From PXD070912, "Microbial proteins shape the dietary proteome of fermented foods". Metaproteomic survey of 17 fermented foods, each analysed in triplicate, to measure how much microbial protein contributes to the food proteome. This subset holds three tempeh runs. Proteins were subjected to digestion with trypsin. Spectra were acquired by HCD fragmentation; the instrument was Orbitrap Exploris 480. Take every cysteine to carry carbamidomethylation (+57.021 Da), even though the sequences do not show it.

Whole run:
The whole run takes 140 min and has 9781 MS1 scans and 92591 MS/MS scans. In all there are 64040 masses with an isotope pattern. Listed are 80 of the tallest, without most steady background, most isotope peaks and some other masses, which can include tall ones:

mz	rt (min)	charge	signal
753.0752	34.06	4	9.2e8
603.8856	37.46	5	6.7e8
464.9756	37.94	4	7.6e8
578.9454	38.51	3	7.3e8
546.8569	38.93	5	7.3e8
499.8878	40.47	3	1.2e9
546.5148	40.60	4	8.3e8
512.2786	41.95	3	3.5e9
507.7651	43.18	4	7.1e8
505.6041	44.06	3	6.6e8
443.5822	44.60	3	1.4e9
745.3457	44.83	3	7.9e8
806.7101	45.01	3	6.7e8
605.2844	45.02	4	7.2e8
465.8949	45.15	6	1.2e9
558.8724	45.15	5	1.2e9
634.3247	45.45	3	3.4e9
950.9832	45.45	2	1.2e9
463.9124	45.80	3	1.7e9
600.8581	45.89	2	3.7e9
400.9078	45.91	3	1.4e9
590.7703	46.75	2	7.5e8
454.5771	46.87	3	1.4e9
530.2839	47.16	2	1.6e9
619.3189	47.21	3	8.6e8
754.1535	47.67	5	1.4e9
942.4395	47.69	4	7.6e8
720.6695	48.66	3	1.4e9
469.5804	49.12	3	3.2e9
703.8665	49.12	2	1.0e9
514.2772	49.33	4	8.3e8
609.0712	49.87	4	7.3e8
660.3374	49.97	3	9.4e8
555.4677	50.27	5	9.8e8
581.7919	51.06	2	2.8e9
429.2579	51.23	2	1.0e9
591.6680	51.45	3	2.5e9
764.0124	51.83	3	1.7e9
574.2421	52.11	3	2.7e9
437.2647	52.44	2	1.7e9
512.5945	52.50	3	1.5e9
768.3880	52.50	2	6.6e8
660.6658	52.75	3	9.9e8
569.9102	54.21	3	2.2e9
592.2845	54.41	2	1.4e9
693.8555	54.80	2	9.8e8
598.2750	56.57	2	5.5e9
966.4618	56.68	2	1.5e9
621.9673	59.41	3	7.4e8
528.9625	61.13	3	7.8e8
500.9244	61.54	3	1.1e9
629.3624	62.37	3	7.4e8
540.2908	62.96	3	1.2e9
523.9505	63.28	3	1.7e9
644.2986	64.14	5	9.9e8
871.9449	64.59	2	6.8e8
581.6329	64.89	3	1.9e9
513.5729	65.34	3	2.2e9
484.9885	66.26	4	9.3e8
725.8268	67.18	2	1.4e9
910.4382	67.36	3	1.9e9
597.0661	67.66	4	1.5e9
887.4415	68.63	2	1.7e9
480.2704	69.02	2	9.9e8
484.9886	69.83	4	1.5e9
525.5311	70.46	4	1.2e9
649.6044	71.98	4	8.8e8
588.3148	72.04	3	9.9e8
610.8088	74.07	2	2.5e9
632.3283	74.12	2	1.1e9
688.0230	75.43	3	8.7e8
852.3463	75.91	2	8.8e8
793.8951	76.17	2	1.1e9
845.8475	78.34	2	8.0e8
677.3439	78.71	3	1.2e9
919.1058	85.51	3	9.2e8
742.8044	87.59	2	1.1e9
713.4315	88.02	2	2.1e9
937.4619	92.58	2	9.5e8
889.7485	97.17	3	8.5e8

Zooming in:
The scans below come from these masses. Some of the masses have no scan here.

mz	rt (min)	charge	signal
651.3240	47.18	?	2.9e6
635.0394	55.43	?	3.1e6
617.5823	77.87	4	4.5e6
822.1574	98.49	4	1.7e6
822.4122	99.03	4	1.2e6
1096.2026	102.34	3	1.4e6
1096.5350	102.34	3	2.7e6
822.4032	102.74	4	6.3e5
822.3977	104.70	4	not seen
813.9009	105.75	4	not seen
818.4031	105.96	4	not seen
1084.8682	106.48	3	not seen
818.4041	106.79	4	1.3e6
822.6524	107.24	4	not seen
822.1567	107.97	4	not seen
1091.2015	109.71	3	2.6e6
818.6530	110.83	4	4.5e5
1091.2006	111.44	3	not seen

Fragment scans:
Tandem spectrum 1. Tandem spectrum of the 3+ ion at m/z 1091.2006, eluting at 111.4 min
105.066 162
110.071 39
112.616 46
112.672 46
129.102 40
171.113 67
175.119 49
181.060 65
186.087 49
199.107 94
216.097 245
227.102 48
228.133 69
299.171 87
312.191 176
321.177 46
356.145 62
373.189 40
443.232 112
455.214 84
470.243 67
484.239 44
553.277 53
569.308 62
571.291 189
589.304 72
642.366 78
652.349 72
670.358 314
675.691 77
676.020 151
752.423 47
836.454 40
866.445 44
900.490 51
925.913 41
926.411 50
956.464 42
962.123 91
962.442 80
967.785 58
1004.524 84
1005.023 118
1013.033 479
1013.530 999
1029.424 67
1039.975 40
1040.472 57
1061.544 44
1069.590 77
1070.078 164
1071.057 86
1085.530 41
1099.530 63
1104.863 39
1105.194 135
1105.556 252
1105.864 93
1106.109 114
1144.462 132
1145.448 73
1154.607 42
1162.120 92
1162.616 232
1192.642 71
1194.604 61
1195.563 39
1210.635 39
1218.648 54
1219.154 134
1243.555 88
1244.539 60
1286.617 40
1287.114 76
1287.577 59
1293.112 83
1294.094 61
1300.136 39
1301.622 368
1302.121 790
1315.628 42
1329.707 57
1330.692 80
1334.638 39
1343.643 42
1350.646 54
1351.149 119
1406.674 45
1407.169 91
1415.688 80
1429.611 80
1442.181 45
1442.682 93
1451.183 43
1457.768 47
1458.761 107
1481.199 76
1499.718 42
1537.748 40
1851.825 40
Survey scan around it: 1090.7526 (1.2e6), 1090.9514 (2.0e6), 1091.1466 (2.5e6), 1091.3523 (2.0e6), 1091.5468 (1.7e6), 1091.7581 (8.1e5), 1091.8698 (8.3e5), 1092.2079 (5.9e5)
ID: TPLMQVPVLVDLN[Deamidated]GNHLWVN[Deamidated]CEQQYSSK (75%); alternatively TPLMQVPVLVDLNGN[Deamidated]HLWVN[Deamidated]CEQQYSSK (10%); alternatively other (15%)
Fragment matches for the leading candidate: {"110.071": "imm H", "129.102": "y1-18", "171.113": "a2", "199.107": "b2", "312.191": "b3", "321.177": "y3", "373.189": "int. LMQ", "443.232": "b4", "470.243": "int. PLMQ", "484.239": "y4", "553.277": "b5-18", "569.308": "int. PLMQV", "571.291": "b5", "642.366": "a6", "652.349": "b6-18", "670.358": "b6", "925.913": "y15^2", "926.411": "y15^2 isotope", "1029.424": "y8", "1039.975": "y17^2", "1040.472": "y17^2 isotope", "1085.530": "p-17^3", "1144.462": "y9", "1293.112": "y22-17^2", "1301.622": "y22^2", "1302.121": "y22^2 isotope", "1351.149": "y23^2", "1406.674": "y24-17^2", "1407.169": "y24-17^2 isotope", "1429.611": "y11"}

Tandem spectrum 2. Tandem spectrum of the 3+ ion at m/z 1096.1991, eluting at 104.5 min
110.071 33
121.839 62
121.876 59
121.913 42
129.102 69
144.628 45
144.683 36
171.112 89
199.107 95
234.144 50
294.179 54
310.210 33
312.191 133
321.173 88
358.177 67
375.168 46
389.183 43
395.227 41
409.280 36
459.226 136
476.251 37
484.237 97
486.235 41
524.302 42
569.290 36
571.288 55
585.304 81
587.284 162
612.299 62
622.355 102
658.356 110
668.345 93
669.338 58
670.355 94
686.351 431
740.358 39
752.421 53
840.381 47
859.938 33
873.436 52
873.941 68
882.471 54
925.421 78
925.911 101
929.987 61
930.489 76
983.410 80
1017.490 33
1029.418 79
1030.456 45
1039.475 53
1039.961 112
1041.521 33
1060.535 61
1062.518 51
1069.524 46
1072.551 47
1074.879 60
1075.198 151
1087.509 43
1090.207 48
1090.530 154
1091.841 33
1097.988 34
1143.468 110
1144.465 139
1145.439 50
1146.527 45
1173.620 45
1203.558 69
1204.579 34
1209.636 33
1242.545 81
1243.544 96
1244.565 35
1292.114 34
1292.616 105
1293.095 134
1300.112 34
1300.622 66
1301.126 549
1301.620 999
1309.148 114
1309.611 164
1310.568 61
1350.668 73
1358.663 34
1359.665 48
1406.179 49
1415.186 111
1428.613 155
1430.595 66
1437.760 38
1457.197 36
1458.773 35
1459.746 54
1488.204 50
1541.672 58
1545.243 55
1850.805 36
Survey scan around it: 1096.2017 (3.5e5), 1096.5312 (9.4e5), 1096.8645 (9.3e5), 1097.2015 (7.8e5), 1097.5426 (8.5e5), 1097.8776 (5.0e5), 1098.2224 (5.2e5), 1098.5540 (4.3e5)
ID: TPLM[Oxidation]QVPVLVDLN[Deamidated]GNHLWVNCEQQYSSK (65%); alternatively TPLM[Oxidation]QVPVLVDLNGN[Deamidated]HLWVNCEQQYSSK (25%)
Fragment matches for the leading candidate: {"110.071": "imm H", "129.102": "y1-18", "171.112": "a2", "199.107": "b2", "234.144": "y2", "294.179": "b3-18", "310.210": "int. PVL", "312.191": "b3", "321.173": "y3", "358.177": "int. PLM[Oxidation]", "375.168": "int. M[Oxidation]QV", "389.183": "int. LM[Oxidation]Q", "395.227": "b4-64", "409.280": "int. VPVL", "459.226": "b4", "484.237": "y4", "486.235": "int. PLM[Oxidation]Q", "524.302": "int. PVLVD", "585.304": "int. PLM[Oxidation]QV", "587.284": "b5", "612.299": "y5", "622.355": "b6-64", "658.356": "a6", "668.345": "b6-18", "669.338": "b6-17", "686.351": "b6", "740.358": "y6", "873.436": "b16^2", "873.941": "b16^2 isotope", "882.471": "b8", "925.421": "y15^2", "929.987": "b17^2", "930.489": "b17^2 isotope", "1029.418": "y8", "1030.456": "y17-18^2", "1039.475": "y17^2", "1062.518": "y27^3", "1072.551": "b19^2", "1090.207": "p-18^3", "1090.530": "p-17^3", "1143.468": "y9", "1144.465": "y9 isotope", "1146.527": "y19^2", "1209.636": "b11", "1242.545": "y10", "1243.544": "y10 isotope", "1292.114": "y22-18^2", "1292.616": "y22-17^2", "1301.126": "y22^2", "1301.620": "y22^2 isotope", "1350.668": "y23^2", "1406.179": "y24-17^2", "1428.613": "y11", "1437.760": "b13", "1488.204": "y25^2"}

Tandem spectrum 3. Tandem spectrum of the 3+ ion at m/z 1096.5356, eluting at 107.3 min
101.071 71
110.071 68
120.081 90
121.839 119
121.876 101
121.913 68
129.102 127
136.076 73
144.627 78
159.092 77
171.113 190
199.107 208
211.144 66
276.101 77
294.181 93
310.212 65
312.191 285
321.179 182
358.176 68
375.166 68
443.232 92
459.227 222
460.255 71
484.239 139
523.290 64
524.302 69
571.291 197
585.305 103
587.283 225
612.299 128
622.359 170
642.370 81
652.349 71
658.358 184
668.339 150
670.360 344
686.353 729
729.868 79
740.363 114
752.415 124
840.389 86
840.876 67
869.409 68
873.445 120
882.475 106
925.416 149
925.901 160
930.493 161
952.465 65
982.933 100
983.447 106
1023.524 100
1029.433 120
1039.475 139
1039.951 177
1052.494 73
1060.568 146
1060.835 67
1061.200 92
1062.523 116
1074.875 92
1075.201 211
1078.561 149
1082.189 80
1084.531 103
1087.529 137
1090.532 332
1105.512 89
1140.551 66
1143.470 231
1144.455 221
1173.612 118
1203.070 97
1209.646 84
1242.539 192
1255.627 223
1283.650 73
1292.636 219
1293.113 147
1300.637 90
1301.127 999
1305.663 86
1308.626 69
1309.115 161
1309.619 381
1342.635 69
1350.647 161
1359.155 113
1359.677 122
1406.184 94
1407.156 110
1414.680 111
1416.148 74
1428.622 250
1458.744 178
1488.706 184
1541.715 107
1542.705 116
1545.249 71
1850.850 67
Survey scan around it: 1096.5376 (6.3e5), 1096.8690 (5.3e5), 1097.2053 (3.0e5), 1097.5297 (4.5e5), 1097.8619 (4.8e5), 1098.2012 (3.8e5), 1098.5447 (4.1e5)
ID: TPLM[Oxidation]QVPVLVDLNGN[Deamidated]HLWVNCEQQYSSK via the M+1 peak (90%)
Fragment matches: {"101.071": "imm Q", "110.071": "imm H", "129.102": "y1-18", "136.076": "imm Y", "159.092": "imm W", "171.113": "a2", "199.107": "b2", "211.144": "int. PL", "276.101": "int. M[Oxidation]Q", "294.181": "b3-18", "310.212": "int. PVL", "312.191": "b3", "321.179": "y3", "459.227": "b4", "484.239": "y4", "523.290": "b5-64", "585.305": "int. PLM[Oxidation]QV", "587.283": "b5", "612.299": "y5", "622.359": "b6-64", "658.358": "a6", "668.339": "b6-18", "686.353": "b6", "740.363": "y6", "869.409": "y7", "873.445": "b16^2", "882.475": "b8", "925.901": "y15^2", "982.933": "y16^2", "1029.433": "y8", "1039.475": "y17^2", "1062.523": "y27^3", "1090.532": "p-17^3", "1143.470": "y9", "1203.070": "y20^2", "1209.646": "b11", "1242.539": "y10", "1301.127": "y22^2", "1350.647": "y23^2", "1406.184": "y24-17^2", "1414.680": "y24^2", "1428.622": "y11", "1541.715": "y12"}

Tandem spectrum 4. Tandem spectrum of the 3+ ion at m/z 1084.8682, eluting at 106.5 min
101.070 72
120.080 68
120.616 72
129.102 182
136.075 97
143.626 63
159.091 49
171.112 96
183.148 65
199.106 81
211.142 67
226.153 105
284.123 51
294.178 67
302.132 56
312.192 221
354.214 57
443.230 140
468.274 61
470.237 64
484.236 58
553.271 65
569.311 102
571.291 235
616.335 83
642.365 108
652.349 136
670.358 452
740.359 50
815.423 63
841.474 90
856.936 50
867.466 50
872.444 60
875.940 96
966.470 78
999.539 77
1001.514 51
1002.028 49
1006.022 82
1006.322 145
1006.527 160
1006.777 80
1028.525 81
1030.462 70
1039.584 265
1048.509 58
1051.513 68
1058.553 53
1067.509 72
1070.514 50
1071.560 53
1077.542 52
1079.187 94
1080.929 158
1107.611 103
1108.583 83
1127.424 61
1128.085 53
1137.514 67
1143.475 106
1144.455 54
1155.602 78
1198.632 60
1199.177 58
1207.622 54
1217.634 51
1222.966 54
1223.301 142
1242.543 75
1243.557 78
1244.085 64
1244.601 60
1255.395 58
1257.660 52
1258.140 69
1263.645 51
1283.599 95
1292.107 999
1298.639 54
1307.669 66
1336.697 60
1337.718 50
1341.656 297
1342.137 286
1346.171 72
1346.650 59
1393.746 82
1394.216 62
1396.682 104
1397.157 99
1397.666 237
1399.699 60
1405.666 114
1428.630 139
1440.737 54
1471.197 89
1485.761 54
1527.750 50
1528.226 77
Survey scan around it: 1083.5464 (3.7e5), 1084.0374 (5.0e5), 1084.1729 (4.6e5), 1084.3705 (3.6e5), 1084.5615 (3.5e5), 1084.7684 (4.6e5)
ID: TPLMQVPVLVDLN[Ammonia-loss]GNHLWVNCEQQYSSK (20%); alternatively TPLMQVPVLVDLNGN[Ammonia-loss]HLWVNCEQQYSSK (20%); alternatively other (60%)
Fragment matches for the leading candidate: {"101.070": "imm Q", "129.102": "y1-18", "136.075": "imm Y", "159.091": "imm W", "171.112": "a2", "183.148": "int. PL-28", "199.106": "b2", "211.142": "int. PL", "294.178": "b3-18", "312.192": "b3", "443.230": "b4", "484.236": "y4", "553.271": "b5-18", "569.311": "int. PLMQV", "571.291": "b5", "642.365": "a6", "652.349": "b6-18", "670.358": "b6", "740.359": "y6", "1006.022": "b18^2", "1006.527": "b18^2 isotope", "1030.462": "y17^2", "1079.187": "p-17^3", "1137.514": "y19^2", "1143.475": "y9", "1242.543": "y10", "1283.599": "y22-17^2", "1292.107": "y22^2", "1341.656": "y23^2", "1396.682": "y24-18^2", "1397.157": "y24-17^2", "1397.666": "y24-17^2 isotope", "1405.666": "y24^2", "1428.630": "y11", "1471.197": "y25^2", "1527.750": "y26^2"}

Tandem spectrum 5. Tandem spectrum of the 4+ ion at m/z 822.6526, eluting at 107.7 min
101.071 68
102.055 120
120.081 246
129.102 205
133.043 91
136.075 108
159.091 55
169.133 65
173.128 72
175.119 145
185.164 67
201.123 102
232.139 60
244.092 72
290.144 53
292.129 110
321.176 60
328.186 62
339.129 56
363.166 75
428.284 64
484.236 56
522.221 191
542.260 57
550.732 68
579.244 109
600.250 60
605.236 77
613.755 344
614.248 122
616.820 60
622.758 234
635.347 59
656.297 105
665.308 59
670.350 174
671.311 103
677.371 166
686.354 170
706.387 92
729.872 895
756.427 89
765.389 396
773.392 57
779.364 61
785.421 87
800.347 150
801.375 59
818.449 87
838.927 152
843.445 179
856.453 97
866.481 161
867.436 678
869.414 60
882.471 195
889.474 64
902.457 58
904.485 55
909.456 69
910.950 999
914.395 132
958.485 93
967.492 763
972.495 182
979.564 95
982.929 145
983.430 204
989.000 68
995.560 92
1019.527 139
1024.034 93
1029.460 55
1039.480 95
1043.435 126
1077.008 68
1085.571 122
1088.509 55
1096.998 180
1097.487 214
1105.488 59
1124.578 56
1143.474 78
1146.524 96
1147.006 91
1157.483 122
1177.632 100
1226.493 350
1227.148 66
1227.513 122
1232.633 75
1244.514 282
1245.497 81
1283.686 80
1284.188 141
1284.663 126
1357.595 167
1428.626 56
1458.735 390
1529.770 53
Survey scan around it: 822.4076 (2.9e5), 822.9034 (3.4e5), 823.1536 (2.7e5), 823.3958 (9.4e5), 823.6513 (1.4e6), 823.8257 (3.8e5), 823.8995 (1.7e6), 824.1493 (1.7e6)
ID: TPLM[Oxidation]QVPVLVDLN[Deamidated]GNHLWVNCEQQYSSK via the M+1 peak (75%); alternatively TPLM[Oxidation]QVPVLVDLNGN[Deamidated]HLWVNCEQQYSSK via the M+1 peak (15%)
Fragment matches for the leading candidate: {"101.071": "imm Q", "102.055": "imm E", "129.102": "y1-18", "133.043": "imm C(cam)", "136.075": "imm Y", "159.091": "imm W", "321.176": "y3", "484.236": "y4", "686.354": "b6", "765.389": "b7-18", "869.414": "y7", "882.471": "b8", "982.929": "y16^2", "983.430": "y16^2 isotope", "995.560": "b9", "1039.480": "y17^2", "1096.998": "y18^2", "1143.474": "y9", "1146.524": "y19^2", "1428.626": "y11"}

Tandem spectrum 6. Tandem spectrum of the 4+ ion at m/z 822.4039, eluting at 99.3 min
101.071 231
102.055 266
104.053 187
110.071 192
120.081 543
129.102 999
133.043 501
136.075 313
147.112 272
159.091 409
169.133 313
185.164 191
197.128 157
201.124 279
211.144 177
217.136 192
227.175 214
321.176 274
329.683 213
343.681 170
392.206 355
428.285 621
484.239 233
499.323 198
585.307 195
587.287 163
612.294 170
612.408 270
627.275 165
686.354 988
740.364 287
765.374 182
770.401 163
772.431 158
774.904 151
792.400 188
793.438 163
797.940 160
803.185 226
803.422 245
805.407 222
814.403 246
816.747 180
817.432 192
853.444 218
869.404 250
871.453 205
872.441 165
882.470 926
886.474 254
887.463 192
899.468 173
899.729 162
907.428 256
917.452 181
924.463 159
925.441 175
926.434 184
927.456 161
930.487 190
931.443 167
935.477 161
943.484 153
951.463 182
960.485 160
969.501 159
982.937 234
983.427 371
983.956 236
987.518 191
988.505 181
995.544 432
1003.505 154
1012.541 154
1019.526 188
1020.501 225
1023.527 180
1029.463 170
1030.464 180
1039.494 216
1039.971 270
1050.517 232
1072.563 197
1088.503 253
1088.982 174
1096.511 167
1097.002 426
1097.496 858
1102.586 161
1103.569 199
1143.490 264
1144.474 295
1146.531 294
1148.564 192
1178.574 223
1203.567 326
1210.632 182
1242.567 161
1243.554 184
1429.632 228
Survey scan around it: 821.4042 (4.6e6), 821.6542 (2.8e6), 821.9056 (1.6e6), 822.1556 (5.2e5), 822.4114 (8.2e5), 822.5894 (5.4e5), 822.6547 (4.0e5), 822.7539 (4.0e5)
ID: TPLM[Oxidation]QVPVLVDLN[Deamidated]GNHLWVNCEQQYSSK (65%); alternatively TPLM[Oxidation]QVPVLVDLNGNHLWVN[Deamidated]CEQQYSSK (15%); alternatively TPLM[Oxidation]QVPVLVDLNGN[Deamidated]HLWVNCEQQYSSK (15%)
Fragment matches for the leading candidate: {"101.071": "imm Q", "102.055": "imm E", "104.053": "imm M", "110.071": "imm H", "129.102": "y1-18", "133.043": "imm C(cam)", "136.075": "imm Y", "147.112": "y1", "159.091": "imm W", "321.176": "y3", "484.239": "y4", "585.307": "int. PLM[Oxidation]QV", "587.287": "b5", "612.294": "y5", "686.354": "b6", "740.364": "y6", "869.404": "y7", "882.470": "b8", "982.937": "y16^2", "995.544": "b9", "1030.464": "y17-18^2", "1039.494": "y17^2", "1072.563": "b19^2", "1097.002": "y18^2", "1097.496": "y18^2 isotope", "1143.490": "y9", "1146.531": "y19^2"}

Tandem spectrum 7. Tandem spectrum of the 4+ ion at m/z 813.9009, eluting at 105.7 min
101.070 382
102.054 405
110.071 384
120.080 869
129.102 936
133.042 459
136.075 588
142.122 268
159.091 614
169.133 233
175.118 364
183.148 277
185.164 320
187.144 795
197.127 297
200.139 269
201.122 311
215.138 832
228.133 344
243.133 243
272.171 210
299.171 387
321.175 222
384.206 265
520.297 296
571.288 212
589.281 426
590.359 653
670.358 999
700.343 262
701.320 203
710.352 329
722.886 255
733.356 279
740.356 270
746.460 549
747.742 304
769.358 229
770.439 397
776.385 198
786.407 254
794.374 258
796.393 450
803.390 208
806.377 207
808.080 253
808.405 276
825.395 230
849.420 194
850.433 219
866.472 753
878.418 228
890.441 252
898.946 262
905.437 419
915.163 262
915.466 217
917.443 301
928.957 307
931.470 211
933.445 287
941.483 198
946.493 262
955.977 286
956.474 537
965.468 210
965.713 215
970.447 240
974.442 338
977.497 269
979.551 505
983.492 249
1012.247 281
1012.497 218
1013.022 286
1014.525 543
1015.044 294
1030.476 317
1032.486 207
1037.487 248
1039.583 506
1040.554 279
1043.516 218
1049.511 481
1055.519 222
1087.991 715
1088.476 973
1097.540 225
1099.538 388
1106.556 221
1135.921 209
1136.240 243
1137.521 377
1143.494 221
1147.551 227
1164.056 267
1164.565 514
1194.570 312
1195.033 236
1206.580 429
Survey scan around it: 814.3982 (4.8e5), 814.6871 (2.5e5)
ID: TPLMQVPVLVDLNGNHLWVN[Ammonia-loss]CEQQYSSK (10%); alternatively TPLMQVPVLVDLN[Ammonia-loss]GNHLWVNCEQQYSSK (10%); alternatively TPLMQVPVLVDLNGN[Ammonia-loss]HLWVNCEQQYSSK (10%); alternatively other (70%)
Fragment matches for the leading candidate: {"101.070": "imm Q", "102.054": "imm E", "110.071": "imm H", "129.102": "y1-18", "133.042": "imm C(cam)", "136.075": "imm Y", "159.091": "imm W", "321.175": "y3", "571.288": "b5", "670.358": "b6", "740.356": "y6", "866.472": "b8", "979.551": "b9", "1014.525": "b18^2", "1030.476": "y17^2", "1087.991": "y18^2", "1137.521": "y19^2"}

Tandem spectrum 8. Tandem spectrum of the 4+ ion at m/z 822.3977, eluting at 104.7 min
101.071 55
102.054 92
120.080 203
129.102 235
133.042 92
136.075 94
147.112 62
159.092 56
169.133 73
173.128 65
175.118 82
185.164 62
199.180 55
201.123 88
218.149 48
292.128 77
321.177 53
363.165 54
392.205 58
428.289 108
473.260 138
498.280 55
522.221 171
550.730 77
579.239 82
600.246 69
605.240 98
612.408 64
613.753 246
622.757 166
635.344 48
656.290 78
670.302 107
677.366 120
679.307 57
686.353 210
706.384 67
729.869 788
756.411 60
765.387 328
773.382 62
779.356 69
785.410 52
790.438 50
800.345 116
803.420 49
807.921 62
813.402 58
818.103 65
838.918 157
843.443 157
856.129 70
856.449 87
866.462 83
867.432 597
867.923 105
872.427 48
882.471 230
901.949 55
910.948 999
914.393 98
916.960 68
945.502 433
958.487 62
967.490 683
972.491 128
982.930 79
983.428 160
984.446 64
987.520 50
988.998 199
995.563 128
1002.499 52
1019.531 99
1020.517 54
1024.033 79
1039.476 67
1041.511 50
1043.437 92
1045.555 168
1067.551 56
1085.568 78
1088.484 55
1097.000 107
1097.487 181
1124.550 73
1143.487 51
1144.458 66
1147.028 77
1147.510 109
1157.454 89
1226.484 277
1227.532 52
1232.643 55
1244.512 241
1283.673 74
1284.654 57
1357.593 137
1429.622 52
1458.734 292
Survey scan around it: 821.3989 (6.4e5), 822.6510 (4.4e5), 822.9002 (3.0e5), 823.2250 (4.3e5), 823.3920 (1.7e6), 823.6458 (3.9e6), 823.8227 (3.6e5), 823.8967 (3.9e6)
ID: TPLM[Oxidation]QVPVLVDLNGNHLWVN[Deamidated]CEQQYSSK (30%); alternatively TPLM[Oxidation]QVPVLVDLNGNHLWVNCEQ[Deamidated]QYSSK (20%); alternatively TPLM[Oxidation]QVPVLVDLN[Deamidated]GNHLWVNCEQQYSSK (15%); alternatively TPLM[Oxidation]QVPVLVDLNGNHLWVNCEQQ[Deamidated]YSSK (15%); alternatively other (20%)
Fragment matches for the leading candidate: {"101.071": "imm Q", "102.054": "imm E", "129.102": "y1-18", "133.042": "imm C(cam)", "136.075": "imm Y", "147.112": "y1", "159.092": "imm W", "321.177": "y3", "613.753": "y10-17^2", "686.353": "b6", "765.387": "b7-18", "882.471": "b8", "982.930": "y16^2", "983.428": "y16^2 isotope", "995.563": "b9", "1039.476": "y17^2", "1088.484": "y18-17^2", "1097.000": "y18^2", "1144.458": "y9", "1226.484": "y10-17", "1429.622": "y11"}

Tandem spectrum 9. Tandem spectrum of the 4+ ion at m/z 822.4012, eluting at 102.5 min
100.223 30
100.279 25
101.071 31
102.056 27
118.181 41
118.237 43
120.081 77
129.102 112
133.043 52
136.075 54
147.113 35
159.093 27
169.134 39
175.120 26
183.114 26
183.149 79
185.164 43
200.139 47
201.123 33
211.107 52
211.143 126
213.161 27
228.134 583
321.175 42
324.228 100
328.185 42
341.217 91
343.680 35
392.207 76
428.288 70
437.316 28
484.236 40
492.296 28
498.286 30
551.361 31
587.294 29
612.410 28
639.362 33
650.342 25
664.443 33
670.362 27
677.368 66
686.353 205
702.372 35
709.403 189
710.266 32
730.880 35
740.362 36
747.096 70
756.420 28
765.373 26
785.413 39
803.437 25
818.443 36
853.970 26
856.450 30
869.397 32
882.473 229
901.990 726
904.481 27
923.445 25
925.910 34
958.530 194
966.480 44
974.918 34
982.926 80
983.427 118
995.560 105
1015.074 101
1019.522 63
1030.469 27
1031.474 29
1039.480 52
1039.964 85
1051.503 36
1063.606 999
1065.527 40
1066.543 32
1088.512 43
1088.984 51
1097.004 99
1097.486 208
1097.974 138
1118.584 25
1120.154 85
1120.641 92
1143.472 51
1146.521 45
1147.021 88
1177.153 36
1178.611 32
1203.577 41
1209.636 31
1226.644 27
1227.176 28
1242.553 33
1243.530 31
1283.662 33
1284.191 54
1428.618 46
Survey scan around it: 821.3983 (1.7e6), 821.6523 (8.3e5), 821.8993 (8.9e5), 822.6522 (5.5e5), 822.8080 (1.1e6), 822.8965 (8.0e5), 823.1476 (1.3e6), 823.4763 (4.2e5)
ID: TPLM[Oxidation]QVPVLVDLNGN[Deamidated]HLWVNCEQQYSSK (40%); alternatively TP[Oxidation]LMQVPVLVDLNGN[Deamidated]HLWVNCEQQYSSK (35%); alternatively TPLM[Oxidation]QVPVLVDLN[Deamidated]GNHLWVNCEQQYSSK (15%)
Fragment matches for the leading candidate: {"101.071": "imm Q", "102.056": "imm E", "129.102": "y1-18", "133.043": "imm C(cam)", "136.075": "imm Y", "147.113": "y1", "159.093": "imm W", "321.175": "y3", "484.236": "y4", "587.294": "b5", "686.353": "b6", "740.362": "y6", "869.397": "y7", "882.473": "b8", "925.910": "y15^2", "982.926": "y16^2", "983.427": "y16^2 isotope", "995.560": "b9", "1030.469": "y17-18^2", "1039.480": "y17^2", "1097.004": "y18^2", "1143.472": "y9", "1146.521": "y19^2", "1147.021": "y19^2 isotope", "1209.636": "b11", "1242.553": "y10", "1428.618": "y11"}

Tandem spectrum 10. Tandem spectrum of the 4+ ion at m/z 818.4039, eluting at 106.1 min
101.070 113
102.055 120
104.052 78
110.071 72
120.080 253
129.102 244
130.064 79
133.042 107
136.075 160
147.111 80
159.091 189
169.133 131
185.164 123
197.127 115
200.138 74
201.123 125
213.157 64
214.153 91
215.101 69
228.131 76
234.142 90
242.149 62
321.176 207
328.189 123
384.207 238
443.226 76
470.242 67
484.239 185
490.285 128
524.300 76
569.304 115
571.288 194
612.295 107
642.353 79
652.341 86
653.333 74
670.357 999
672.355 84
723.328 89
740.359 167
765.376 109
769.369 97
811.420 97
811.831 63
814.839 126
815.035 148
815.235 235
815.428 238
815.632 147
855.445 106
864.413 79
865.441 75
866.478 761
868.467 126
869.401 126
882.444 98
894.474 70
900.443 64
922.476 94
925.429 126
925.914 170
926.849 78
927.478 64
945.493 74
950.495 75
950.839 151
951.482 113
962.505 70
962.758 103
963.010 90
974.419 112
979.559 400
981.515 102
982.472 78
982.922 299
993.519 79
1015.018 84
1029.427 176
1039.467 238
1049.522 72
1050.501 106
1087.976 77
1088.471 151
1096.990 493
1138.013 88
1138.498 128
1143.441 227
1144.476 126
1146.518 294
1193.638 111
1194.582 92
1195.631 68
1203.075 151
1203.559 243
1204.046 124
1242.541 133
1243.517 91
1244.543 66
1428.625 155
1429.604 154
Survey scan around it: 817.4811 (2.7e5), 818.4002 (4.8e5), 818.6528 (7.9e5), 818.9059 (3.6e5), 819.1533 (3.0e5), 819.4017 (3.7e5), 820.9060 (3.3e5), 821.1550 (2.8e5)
ID: TPLMQVPVLVDLN[Deamidated]GNHLWVNCEQQYSSK (70%); alternatively TPLMQVPVLVDLNGN[Deamidated]HLWVNCEQQYSSK (20%); alternatively TPLMQVPVLVDLNGNHLWVN[Deamidated]CEQQYSSK (5%)
Fragment matches for the leading candidate: {"101.070": "imm Q", "102.055": "imm E", "104.052": "imm M", "110.071": "imm H", "129.102": "y1-18", "133.042": "imm C(cam)", "136.075": "imm Y", "147.111": "y1", "159.091": "imm W", "169.133": "int. VP-28", "185.164": "int. VL-28", "197.127": "int. VP", "200.138": "int. QV-28", "213.157": "int. VL", "215.101": "int. VD", "228.131": "int. QV", "234.142": "y2", "321.176": "y3", "443.226": "b4", "470.242": "int. PLMQ", "484.239": "y4", "571.288": "b5", "612.295": "y5", "652.341": "b6-18", "653.333": "b6-17", "670.357": "b6", "723.328": "y6-17", "740.359": "y6", "865.441": "b16^2", "866.478": "b8", "869.401": "y7", "925.429": "y15^2", "974.419": "y16-17^2", "979.559": "b9", "982.922": "y16^2", "1015.018": "b18^2", "1029.427": "y8", "1039.467": "y17^2", "1087.976": "y18-18^2", "1088.471": "y18-17^2", "1096.990": "y18^2", "1138.013": "y19-17^2", "1146.518": "y19^2", "1193.638": "b11", "1203.075": "y20^2", "1242.541": "y10", "1428.625": "y11"}

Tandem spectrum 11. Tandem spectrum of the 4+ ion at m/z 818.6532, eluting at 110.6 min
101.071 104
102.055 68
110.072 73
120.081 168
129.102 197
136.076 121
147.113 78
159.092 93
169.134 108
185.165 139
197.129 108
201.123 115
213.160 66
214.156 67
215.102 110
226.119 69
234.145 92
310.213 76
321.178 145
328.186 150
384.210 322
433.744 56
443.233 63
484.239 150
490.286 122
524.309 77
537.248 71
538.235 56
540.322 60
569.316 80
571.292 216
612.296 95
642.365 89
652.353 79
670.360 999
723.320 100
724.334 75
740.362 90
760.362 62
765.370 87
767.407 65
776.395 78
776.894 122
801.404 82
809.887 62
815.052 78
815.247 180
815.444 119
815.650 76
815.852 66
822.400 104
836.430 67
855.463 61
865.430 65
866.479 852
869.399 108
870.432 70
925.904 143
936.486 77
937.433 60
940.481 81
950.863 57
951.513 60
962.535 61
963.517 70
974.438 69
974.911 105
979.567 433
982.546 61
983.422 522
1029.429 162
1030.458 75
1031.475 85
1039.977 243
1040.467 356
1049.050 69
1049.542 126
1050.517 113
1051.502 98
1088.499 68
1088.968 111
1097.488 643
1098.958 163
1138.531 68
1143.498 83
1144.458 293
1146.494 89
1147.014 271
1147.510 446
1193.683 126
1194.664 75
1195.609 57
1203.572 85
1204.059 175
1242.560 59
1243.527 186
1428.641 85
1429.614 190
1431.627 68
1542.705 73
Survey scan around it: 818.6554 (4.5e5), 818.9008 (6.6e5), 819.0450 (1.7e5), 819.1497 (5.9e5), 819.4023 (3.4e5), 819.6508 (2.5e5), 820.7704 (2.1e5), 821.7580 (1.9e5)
ID: TPLMQVPVLVDLN[Deamidated]GNHLWVN[Deamidated]CEQQYSSK (95%)
Fragment matches: {"101.071": "imm Q", "102.055": "imm E", "110.072": "imm H", "129.102": "y1-18", "136.076": "imm Y", "147.113": "y1", "159.092": "imm W", "169.134": "int. VP-28", "185.165": "int. VL-28", "197.129": "int. VP", "213.160": "int. VL", "215.102": "int. VD", "234.145": "y2", "310.213": "int. PVL", "321.178": "y3", "328.186": "int. LVD", "443.233": "b4", "484.239": "y4", "524.309": "int. PVLVD", "569.316": "int. PLMQV", "571.292": "b5", "612.296": "y5", "642.365": "a6", "652.353": "b6-18", "670.360": "b6", "723.320": "y6-17", "740.362": "y6", "767.407": "b7", "866.479": "b8", "869.399": "y7", "925.904": "y15^2", "962.535": "b9-17", "974.911": "y16-17^2", "979.567": "b9", "983.422": "y16^2", "1029.429": "y8", "1039.977": "y17^2", "1088.968": "y18-17^2", "1097.488": "y18^2", "1144.458": "y9", "1147.014": "y19^2", "1147.510": "y19^2 isotope", "1203.572": "y20^2", "1243.527": "y10", "1429.614": "y11", "1542.705": "y12"}

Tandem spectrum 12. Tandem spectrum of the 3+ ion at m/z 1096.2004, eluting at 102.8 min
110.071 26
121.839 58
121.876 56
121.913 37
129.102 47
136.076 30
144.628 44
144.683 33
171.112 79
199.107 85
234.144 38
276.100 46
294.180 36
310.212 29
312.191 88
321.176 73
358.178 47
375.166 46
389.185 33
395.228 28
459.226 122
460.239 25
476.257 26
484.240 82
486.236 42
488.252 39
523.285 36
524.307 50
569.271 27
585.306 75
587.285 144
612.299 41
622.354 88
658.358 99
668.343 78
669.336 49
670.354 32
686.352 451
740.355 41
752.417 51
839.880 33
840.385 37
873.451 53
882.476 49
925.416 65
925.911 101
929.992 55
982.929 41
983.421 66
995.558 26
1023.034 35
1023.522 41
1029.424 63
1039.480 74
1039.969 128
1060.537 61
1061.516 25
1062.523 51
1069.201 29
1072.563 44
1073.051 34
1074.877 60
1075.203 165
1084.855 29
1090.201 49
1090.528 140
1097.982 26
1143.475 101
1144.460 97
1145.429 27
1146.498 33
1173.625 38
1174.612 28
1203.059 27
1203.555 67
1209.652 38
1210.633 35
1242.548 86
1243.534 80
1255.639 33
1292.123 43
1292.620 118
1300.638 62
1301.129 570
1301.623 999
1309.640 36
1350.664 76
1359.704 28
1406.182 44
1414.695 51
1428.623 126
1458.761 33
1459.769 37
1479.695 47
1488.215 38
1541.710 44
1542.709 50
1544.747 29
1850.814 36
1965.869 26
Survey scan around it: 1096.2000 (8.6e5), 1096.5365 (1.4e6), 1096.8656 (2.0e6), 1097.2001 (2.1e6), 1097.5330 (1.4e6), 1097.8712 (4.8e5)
ID: TPLM[Oxidation]QVPVLVDLN[Deamidated]GNHLWVNCEQQYSSK (45%); alternatively TPLM[Oxidation]QVPVLVDLNGN[Deamidated]HLWVNCEQQYSSK (40%)
Fragment matches for the leading candidate: {"110.071": "imm H", "129.102": "y1-18", "136.076": "imm Y", "171.112": "a2", "199.107": "b2", "234.144": "y2", "276.100": "int. M[Oxidation]Q", "294.180": "b3-18", "310.212": "int. PVL", "312.191": "b3", "321.176": "y3", "358.178": "int. PLM[Oxidation]", "375.166": "int. M[Oxidation]QV", "389.185": "int. LM[Oxidation]Q", "395.228": "b4-64", "459.226": "b4", "484.240": "y4", "486.236": "int. PLM[Oxidation]Q", "488.252": "int. LM[Oxidation]QV", "523.285": "b5-64", "524.307": "int. PVLVD", "569.271": "b5-18", "585.306": "int. PLM[Oxidation]QV", "587.285": "b5", "612.299": "y5", "622.354": "b6-64", "658.358": "a6", "668.343": "b6-18", "669.336": "b6-17", "686.352": "b6", "740.355": "y6", "839.880": "y13^2", "840.385": "y13^2 isotope", "873.451": "b16^2", "882.476": "b8", "925.416": "y15^2", "925.911": "y15^2 isotope", "929.992": "b17^2", "982.929": "y16^2", "995.558": "b9", "1023.034": "b18^2", "1029.424": "y8", "1039.480": "y17^2", "1062.523": "y27^3", "1072.563": "b19^2", "1090.201": "p-18^3", "1090.528": "p-17^3", "1143.475": "y9", "1203.059": "y20^2", "1203.555": "y20^2 isotope", "1209.652": "b11", "1242.548": "y10", "1292.123": "y22-18^2", "1292.620": "y22-17^2", "1301.129": "y22^2", "1301.623": "y22^2 isotope", "1350.664": "y23^2", "1406.182": "y24-17^2", "1414.695": "y24^2", "1428.623": "y11", "1479.695": "y25-17^2", "1488.215": "y25^2", "1541.710": "y12", "1542.709": "y12 isotope", "1544.747": "y26^2"}

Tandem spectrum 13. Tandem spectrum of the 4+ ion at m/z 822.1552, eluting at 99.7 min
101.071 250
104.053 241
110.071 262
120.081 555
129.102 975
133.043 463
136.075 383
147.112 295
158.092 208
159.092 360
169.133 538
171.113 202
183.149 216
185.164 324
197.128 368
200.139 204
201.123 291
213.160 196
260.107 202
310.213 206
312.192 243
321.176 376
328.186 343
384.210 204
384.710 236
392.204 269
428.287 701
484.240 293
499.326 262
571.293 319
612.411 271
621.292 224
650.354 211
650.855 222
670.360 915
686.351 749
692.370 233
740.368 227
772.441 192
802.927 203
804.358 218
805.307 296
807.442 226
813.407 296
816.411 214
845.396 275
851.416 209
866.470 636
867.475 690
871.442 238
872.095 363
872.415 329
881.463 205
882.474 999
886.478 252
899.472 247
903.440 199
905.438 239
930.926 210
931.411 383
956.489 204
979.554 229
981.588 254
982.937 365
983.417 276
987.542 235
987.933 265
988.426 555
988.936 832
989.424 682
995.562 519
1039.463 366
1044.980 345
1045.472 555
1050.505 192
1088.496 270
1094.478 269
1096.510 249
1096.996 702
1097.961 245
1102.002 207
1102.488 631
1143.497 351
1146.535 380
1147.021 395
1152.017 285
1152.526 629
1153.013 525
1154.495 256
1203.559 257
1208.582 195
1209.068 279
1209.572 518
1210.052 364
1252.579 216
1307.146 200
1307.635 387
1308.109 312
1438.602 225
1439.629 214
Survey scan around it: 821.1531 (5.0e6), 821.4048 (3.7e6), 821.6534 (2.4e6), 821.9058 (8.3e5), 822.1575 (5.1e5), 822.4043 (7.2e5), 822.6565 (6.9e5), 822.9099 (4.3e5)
Against scan 11, this peptide measures about 14.01 Da heavier. Recurring here: that scan's y1, y3, y4 and y6.
ID: TPLM[Oxidation]QVPVLVDLNGNHLWVNCEQQYSSK (85%); alternatively other (15%)
Fragment matches: {"101.071": "imm Q", "104.053": "imm M", "110.071": "imm H", "129.102": "y1-18", "133.043": "imm C(cam)", "136.075": "imm Y", "147.112": "y1", "159.092": "imm W", "171.113": "a2", "312.192": "b3", "321.176": "y3", "484.240": "y4", "686.351": "b6", "740.368": "y6", "882.474": "b8", "995.562": "b9", "1096.510": "y18^2"}

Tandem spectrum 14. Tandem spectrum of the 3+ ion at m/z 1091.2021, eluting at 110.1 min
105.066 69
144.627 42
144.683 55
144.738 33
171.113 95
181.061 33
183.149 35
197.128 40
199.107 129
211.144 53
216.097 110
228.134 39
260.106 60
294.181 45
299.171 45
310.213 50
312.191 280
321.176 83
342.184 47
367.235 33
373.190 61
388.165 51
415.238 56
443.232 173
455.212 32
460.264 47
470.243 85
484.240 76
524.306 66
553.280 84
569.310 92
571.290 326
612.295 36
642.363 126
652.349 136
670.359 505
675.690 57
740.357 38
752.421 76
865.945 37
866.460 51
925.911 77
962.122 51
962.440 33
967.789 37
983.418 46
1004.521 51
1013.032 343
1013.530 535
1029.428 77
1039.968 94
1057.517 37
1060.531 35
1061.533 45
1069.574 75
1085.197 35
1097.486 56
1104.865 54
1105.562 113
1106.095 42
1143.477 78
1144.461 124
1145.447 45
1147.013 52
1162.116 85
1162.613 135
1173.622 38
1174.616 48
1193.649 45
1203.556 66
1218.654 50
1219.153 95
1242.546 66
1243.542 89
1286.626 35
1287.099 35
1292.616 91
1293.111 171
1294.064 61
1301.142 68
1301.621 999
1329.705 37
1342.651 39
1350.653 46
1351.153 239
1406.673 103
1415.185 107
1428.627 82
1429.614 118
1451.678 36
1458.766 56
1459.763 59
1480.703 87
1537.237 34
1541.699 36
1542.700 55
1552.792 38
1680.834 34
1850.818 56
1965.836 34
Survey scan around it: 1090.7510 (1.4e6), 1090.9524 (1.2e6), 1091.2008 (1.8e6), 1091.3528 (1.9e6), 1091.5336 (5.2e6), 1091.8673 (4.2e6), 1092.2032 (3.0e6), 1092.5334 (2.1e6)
The same neutral mass as scan 11, at another charge and at about the same time. A modification may sit on another residue here, which would move the fragments between the two sites. The peaks in common include that scan's y6, y8, y15^2, y16^2, y17^2, y18^2, y19^2 and y20^2.
ID: TPLMQVPVLVDLN[Deamidated]GN[Deamidated]HLWVNCEQQYSSK (55%); alternatively TPLMQVPVLVDLN[Deamidated]GNHLWVN[Deamidated]CEQQYSSK (40%)
Fragment matches for the leading candidate: {"171.113": "a2", "183.149": "int. PL-28", "197.128": "int. VP", "199.107": "b2", "211.144": "int. PL", "228.134": "int. QV", "260.106": "int. MQ", "294.181": "b3-18", "310.213": "int. PVL", "312.191": "b3", "321.176": "y3", "342.184": "int. PLM", "373.190": "int. LMQ", "415.238": "a4", "443.232": "b4", "470.243": "int. PLMQ", "484.240": "y4", "524.306": "int. PVLVD", "553.280": "b5-18", "569.310": "int. PLMQV", "571.290": "b5", "612.295": "y5", "642.363": "a6", "652.349": "b6-18", "670.359": "b6", "740.357": "y6", "865.945": "b16^2", "925.911": "y15^2", "983.418": "y16^2", "1029.428": "y8", "1039.968": "y17^2", "1057.517": "y27^3", "1085.197": "p-18^3", "1097.486": "y18^2", "1143.477": "y9", "1147.013": "y19^2", "1193.649": "b11", "1203.556": "y20^2", "1242.546": "y10", "1243.542": "y10 isotope", "1292.616": "y22-18^2", "1293.111": "y22-17^2", "1301.621": "y22^2", "1342.651": "y23-17^2", "1351.153": "y23^2", "1406.673": "y24-17^2", "1415.185": "y24^2", "1428.627": "y11", "1480.703": "y25^2", "1537.237": "y26^2", "1541.699": "y12", "1542.700": "y12 isotope", "1850.818": "y15", "1965.836": "y16"}

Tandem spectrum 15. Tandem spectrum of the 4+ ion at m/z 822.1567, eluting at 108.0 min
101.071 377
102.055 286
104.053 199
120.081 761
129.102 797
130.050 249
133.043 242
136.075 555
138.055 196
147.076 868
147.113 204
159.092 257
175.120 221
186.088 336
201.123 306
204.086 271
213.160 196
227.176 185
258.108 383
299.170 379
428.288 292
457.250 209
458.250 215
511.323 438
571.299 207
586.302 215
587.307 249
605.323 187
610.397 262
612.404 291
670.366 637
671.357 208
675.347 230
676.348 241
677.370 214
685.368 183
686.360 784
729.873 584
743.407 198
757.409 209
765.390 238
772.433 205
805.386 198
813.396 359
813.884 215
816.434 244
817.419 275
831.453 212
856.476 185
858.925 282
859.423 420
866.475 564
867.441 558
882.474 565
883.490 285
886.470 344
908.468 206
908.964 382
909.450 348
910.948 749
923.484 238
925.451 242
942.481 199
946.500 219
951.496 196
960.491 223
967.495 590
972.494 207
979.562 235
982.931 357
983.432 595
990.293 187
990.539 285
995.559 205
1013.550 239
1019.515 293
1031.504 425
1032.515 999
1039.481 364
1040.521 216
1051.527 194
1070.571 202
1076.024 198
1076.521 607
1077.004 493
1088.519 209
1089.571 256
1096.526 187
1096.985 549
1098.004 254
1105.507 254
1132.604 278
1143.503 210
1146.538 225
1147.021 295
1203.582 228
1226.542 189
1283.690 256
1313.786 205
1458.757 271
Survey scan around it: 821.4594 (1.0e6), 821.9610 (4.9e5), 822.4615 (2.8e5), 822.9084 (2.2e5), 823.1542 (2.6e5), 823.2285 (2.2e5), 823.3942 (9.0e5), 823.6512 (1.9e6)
ID: unidentified

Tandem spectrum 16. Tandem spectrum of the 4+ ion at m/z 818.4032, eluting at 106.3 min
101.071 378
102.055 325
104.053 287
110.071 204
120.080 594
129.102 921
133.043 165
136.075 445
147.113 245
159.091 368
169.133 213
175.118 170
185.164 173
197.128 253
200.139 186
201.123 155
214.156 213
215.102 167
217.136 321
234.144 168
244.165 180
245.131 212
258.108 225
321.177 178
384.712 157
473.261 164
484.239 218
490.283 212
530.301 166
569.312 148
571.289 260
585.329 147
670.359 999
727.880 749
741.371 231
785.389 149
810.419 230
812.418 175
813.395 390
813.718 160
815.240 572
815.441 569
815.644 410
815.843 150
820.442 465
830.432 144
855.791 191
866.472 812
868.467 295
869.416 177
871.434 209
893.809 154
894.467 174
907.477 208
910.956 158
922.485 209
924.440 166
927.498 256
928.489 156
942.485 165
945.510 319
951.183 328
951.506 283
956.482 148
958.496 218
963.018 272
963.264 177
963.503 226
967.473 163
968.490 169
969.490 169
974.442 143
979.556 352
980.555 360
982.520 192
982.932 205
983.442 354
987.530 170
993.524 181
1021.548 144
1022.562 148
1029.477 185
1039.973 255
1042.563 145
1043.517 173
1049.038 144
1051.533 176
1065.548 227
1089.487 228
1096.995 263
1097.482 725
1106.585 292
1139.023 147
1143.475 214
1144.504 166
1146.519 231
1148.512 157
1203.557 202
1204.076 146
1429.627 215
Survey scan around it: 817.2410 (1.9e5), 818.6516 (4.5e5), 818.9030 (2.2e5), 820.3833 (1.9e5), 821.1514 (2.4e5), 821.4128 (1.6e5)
Compared with scan 11, the neutral mass is about 1.00 Da lighter. Shared peaks include that scan's b5, b6, b8, b9, y1, y2, y3 and y4. Moved by the same mass, divided by the ion's charge: that scan's y9 to 1143.475, y16^2 to 982.932, y18^2 to 1096.995, y19^2 to 1146.519.
ID: TPLMQVPVLVDLN[Deamidated]GNHLWVNCEQQYSSK (70%); alternatively TPLMQVPVLVDLNGN[Deamidated]HLWVNCEQQYSSK (15%); alternatively other (15%)
Fragment matches for the leading candidate: {"101.071": "imm Q", "102.055": "imm E", "104.053": "imm M", "110.071": "imm H", "129.102": "y1-18", "133.043": "imm C(cam)", "136.075": "imm Y", "147.113": "y1", "159.091": "imm W", "234.144": "y2", "321.177": "y3", "484.239": "y4", "569.312": "int. PLMQV", "571.289": "b5", "670.359": "b6", "866.472": "b8", "979.556": "b9", "980.555": "b9 isotope", "982.932": "y16^2", "983.442": "y16^2 isotope", "1096.995": "y18^2", "1143.475": "y9", "1146.519": "y19^2"}

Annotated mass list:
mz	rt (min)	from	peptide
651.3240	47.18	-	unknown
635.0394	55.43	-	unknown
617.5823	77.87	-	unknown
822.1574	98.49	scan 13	TPLM[Oxidation]QVPVLVDLNGNHLWVNCEQQYSSK
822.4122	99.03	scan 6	TPLM[Oxidation]QVPVLVDLN[Deamidated]GNHLWVNCEQQYSSK (site uncertain)
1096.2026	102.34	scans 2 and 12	TPLM[Oxidation]QVPVLVDLN[Deamidated]GNHLWVNCEQQYSSK (site uncertain)
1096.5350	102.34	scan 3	TPLM[Oxidation]QVPVLVDLNGN[Deamidated]HLWVNCEQQYSSK via the M+1 peak
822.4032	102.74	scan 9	TPLM[Oxidation]QVPVLVDLNGN[Deamidated]HLWVNCEQQYSSK (site uncertain)
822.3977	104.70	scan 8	TPLM[Oxidation]QVPVLVDLNGNHLWVN[Deamidated]CEQQYSSK (only a guess)
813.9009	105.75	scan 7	TPLMQVPVLVDLNGNHLWVN[Ammonia-loss]CEQQYSSK (only a guess)
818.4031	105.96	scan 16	TPLMQVPVLVDLN[Deamidated]GNHLWVNCEQQYSSK (site uncertain)
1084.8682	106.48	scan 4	TPLMQVPVLVDLN[Ammonia-loss]GNHLWVNCEQQYSSK (only a guess)
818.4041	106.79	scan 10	TPLMQVPVLVDLN[Deamidated]GNHLWVNCEQQYSSK (site uncertain)
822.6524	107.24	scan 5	TPLM[Oxidation]QVPVLVDLN[Deamidated]GNHLWVNCEQQYSSK via the M+1 peak (uncertain)
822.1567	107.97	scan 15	unknown
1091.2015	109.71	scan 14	TPLMQVPVLVDLN[Deamidated]GN[Deamidated]HLWVNCEQQYSSK (site uncertain)
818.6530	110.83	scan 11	TPLMQVPVLVDLN[Deamidated]GNHLWVN[Deamidated]CEQQYSSK
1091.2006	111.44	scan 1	TPLMQVPVLVDLN[Deamidated]GNHLWVN[Deamidated]CEQQYSSK (site uncertain)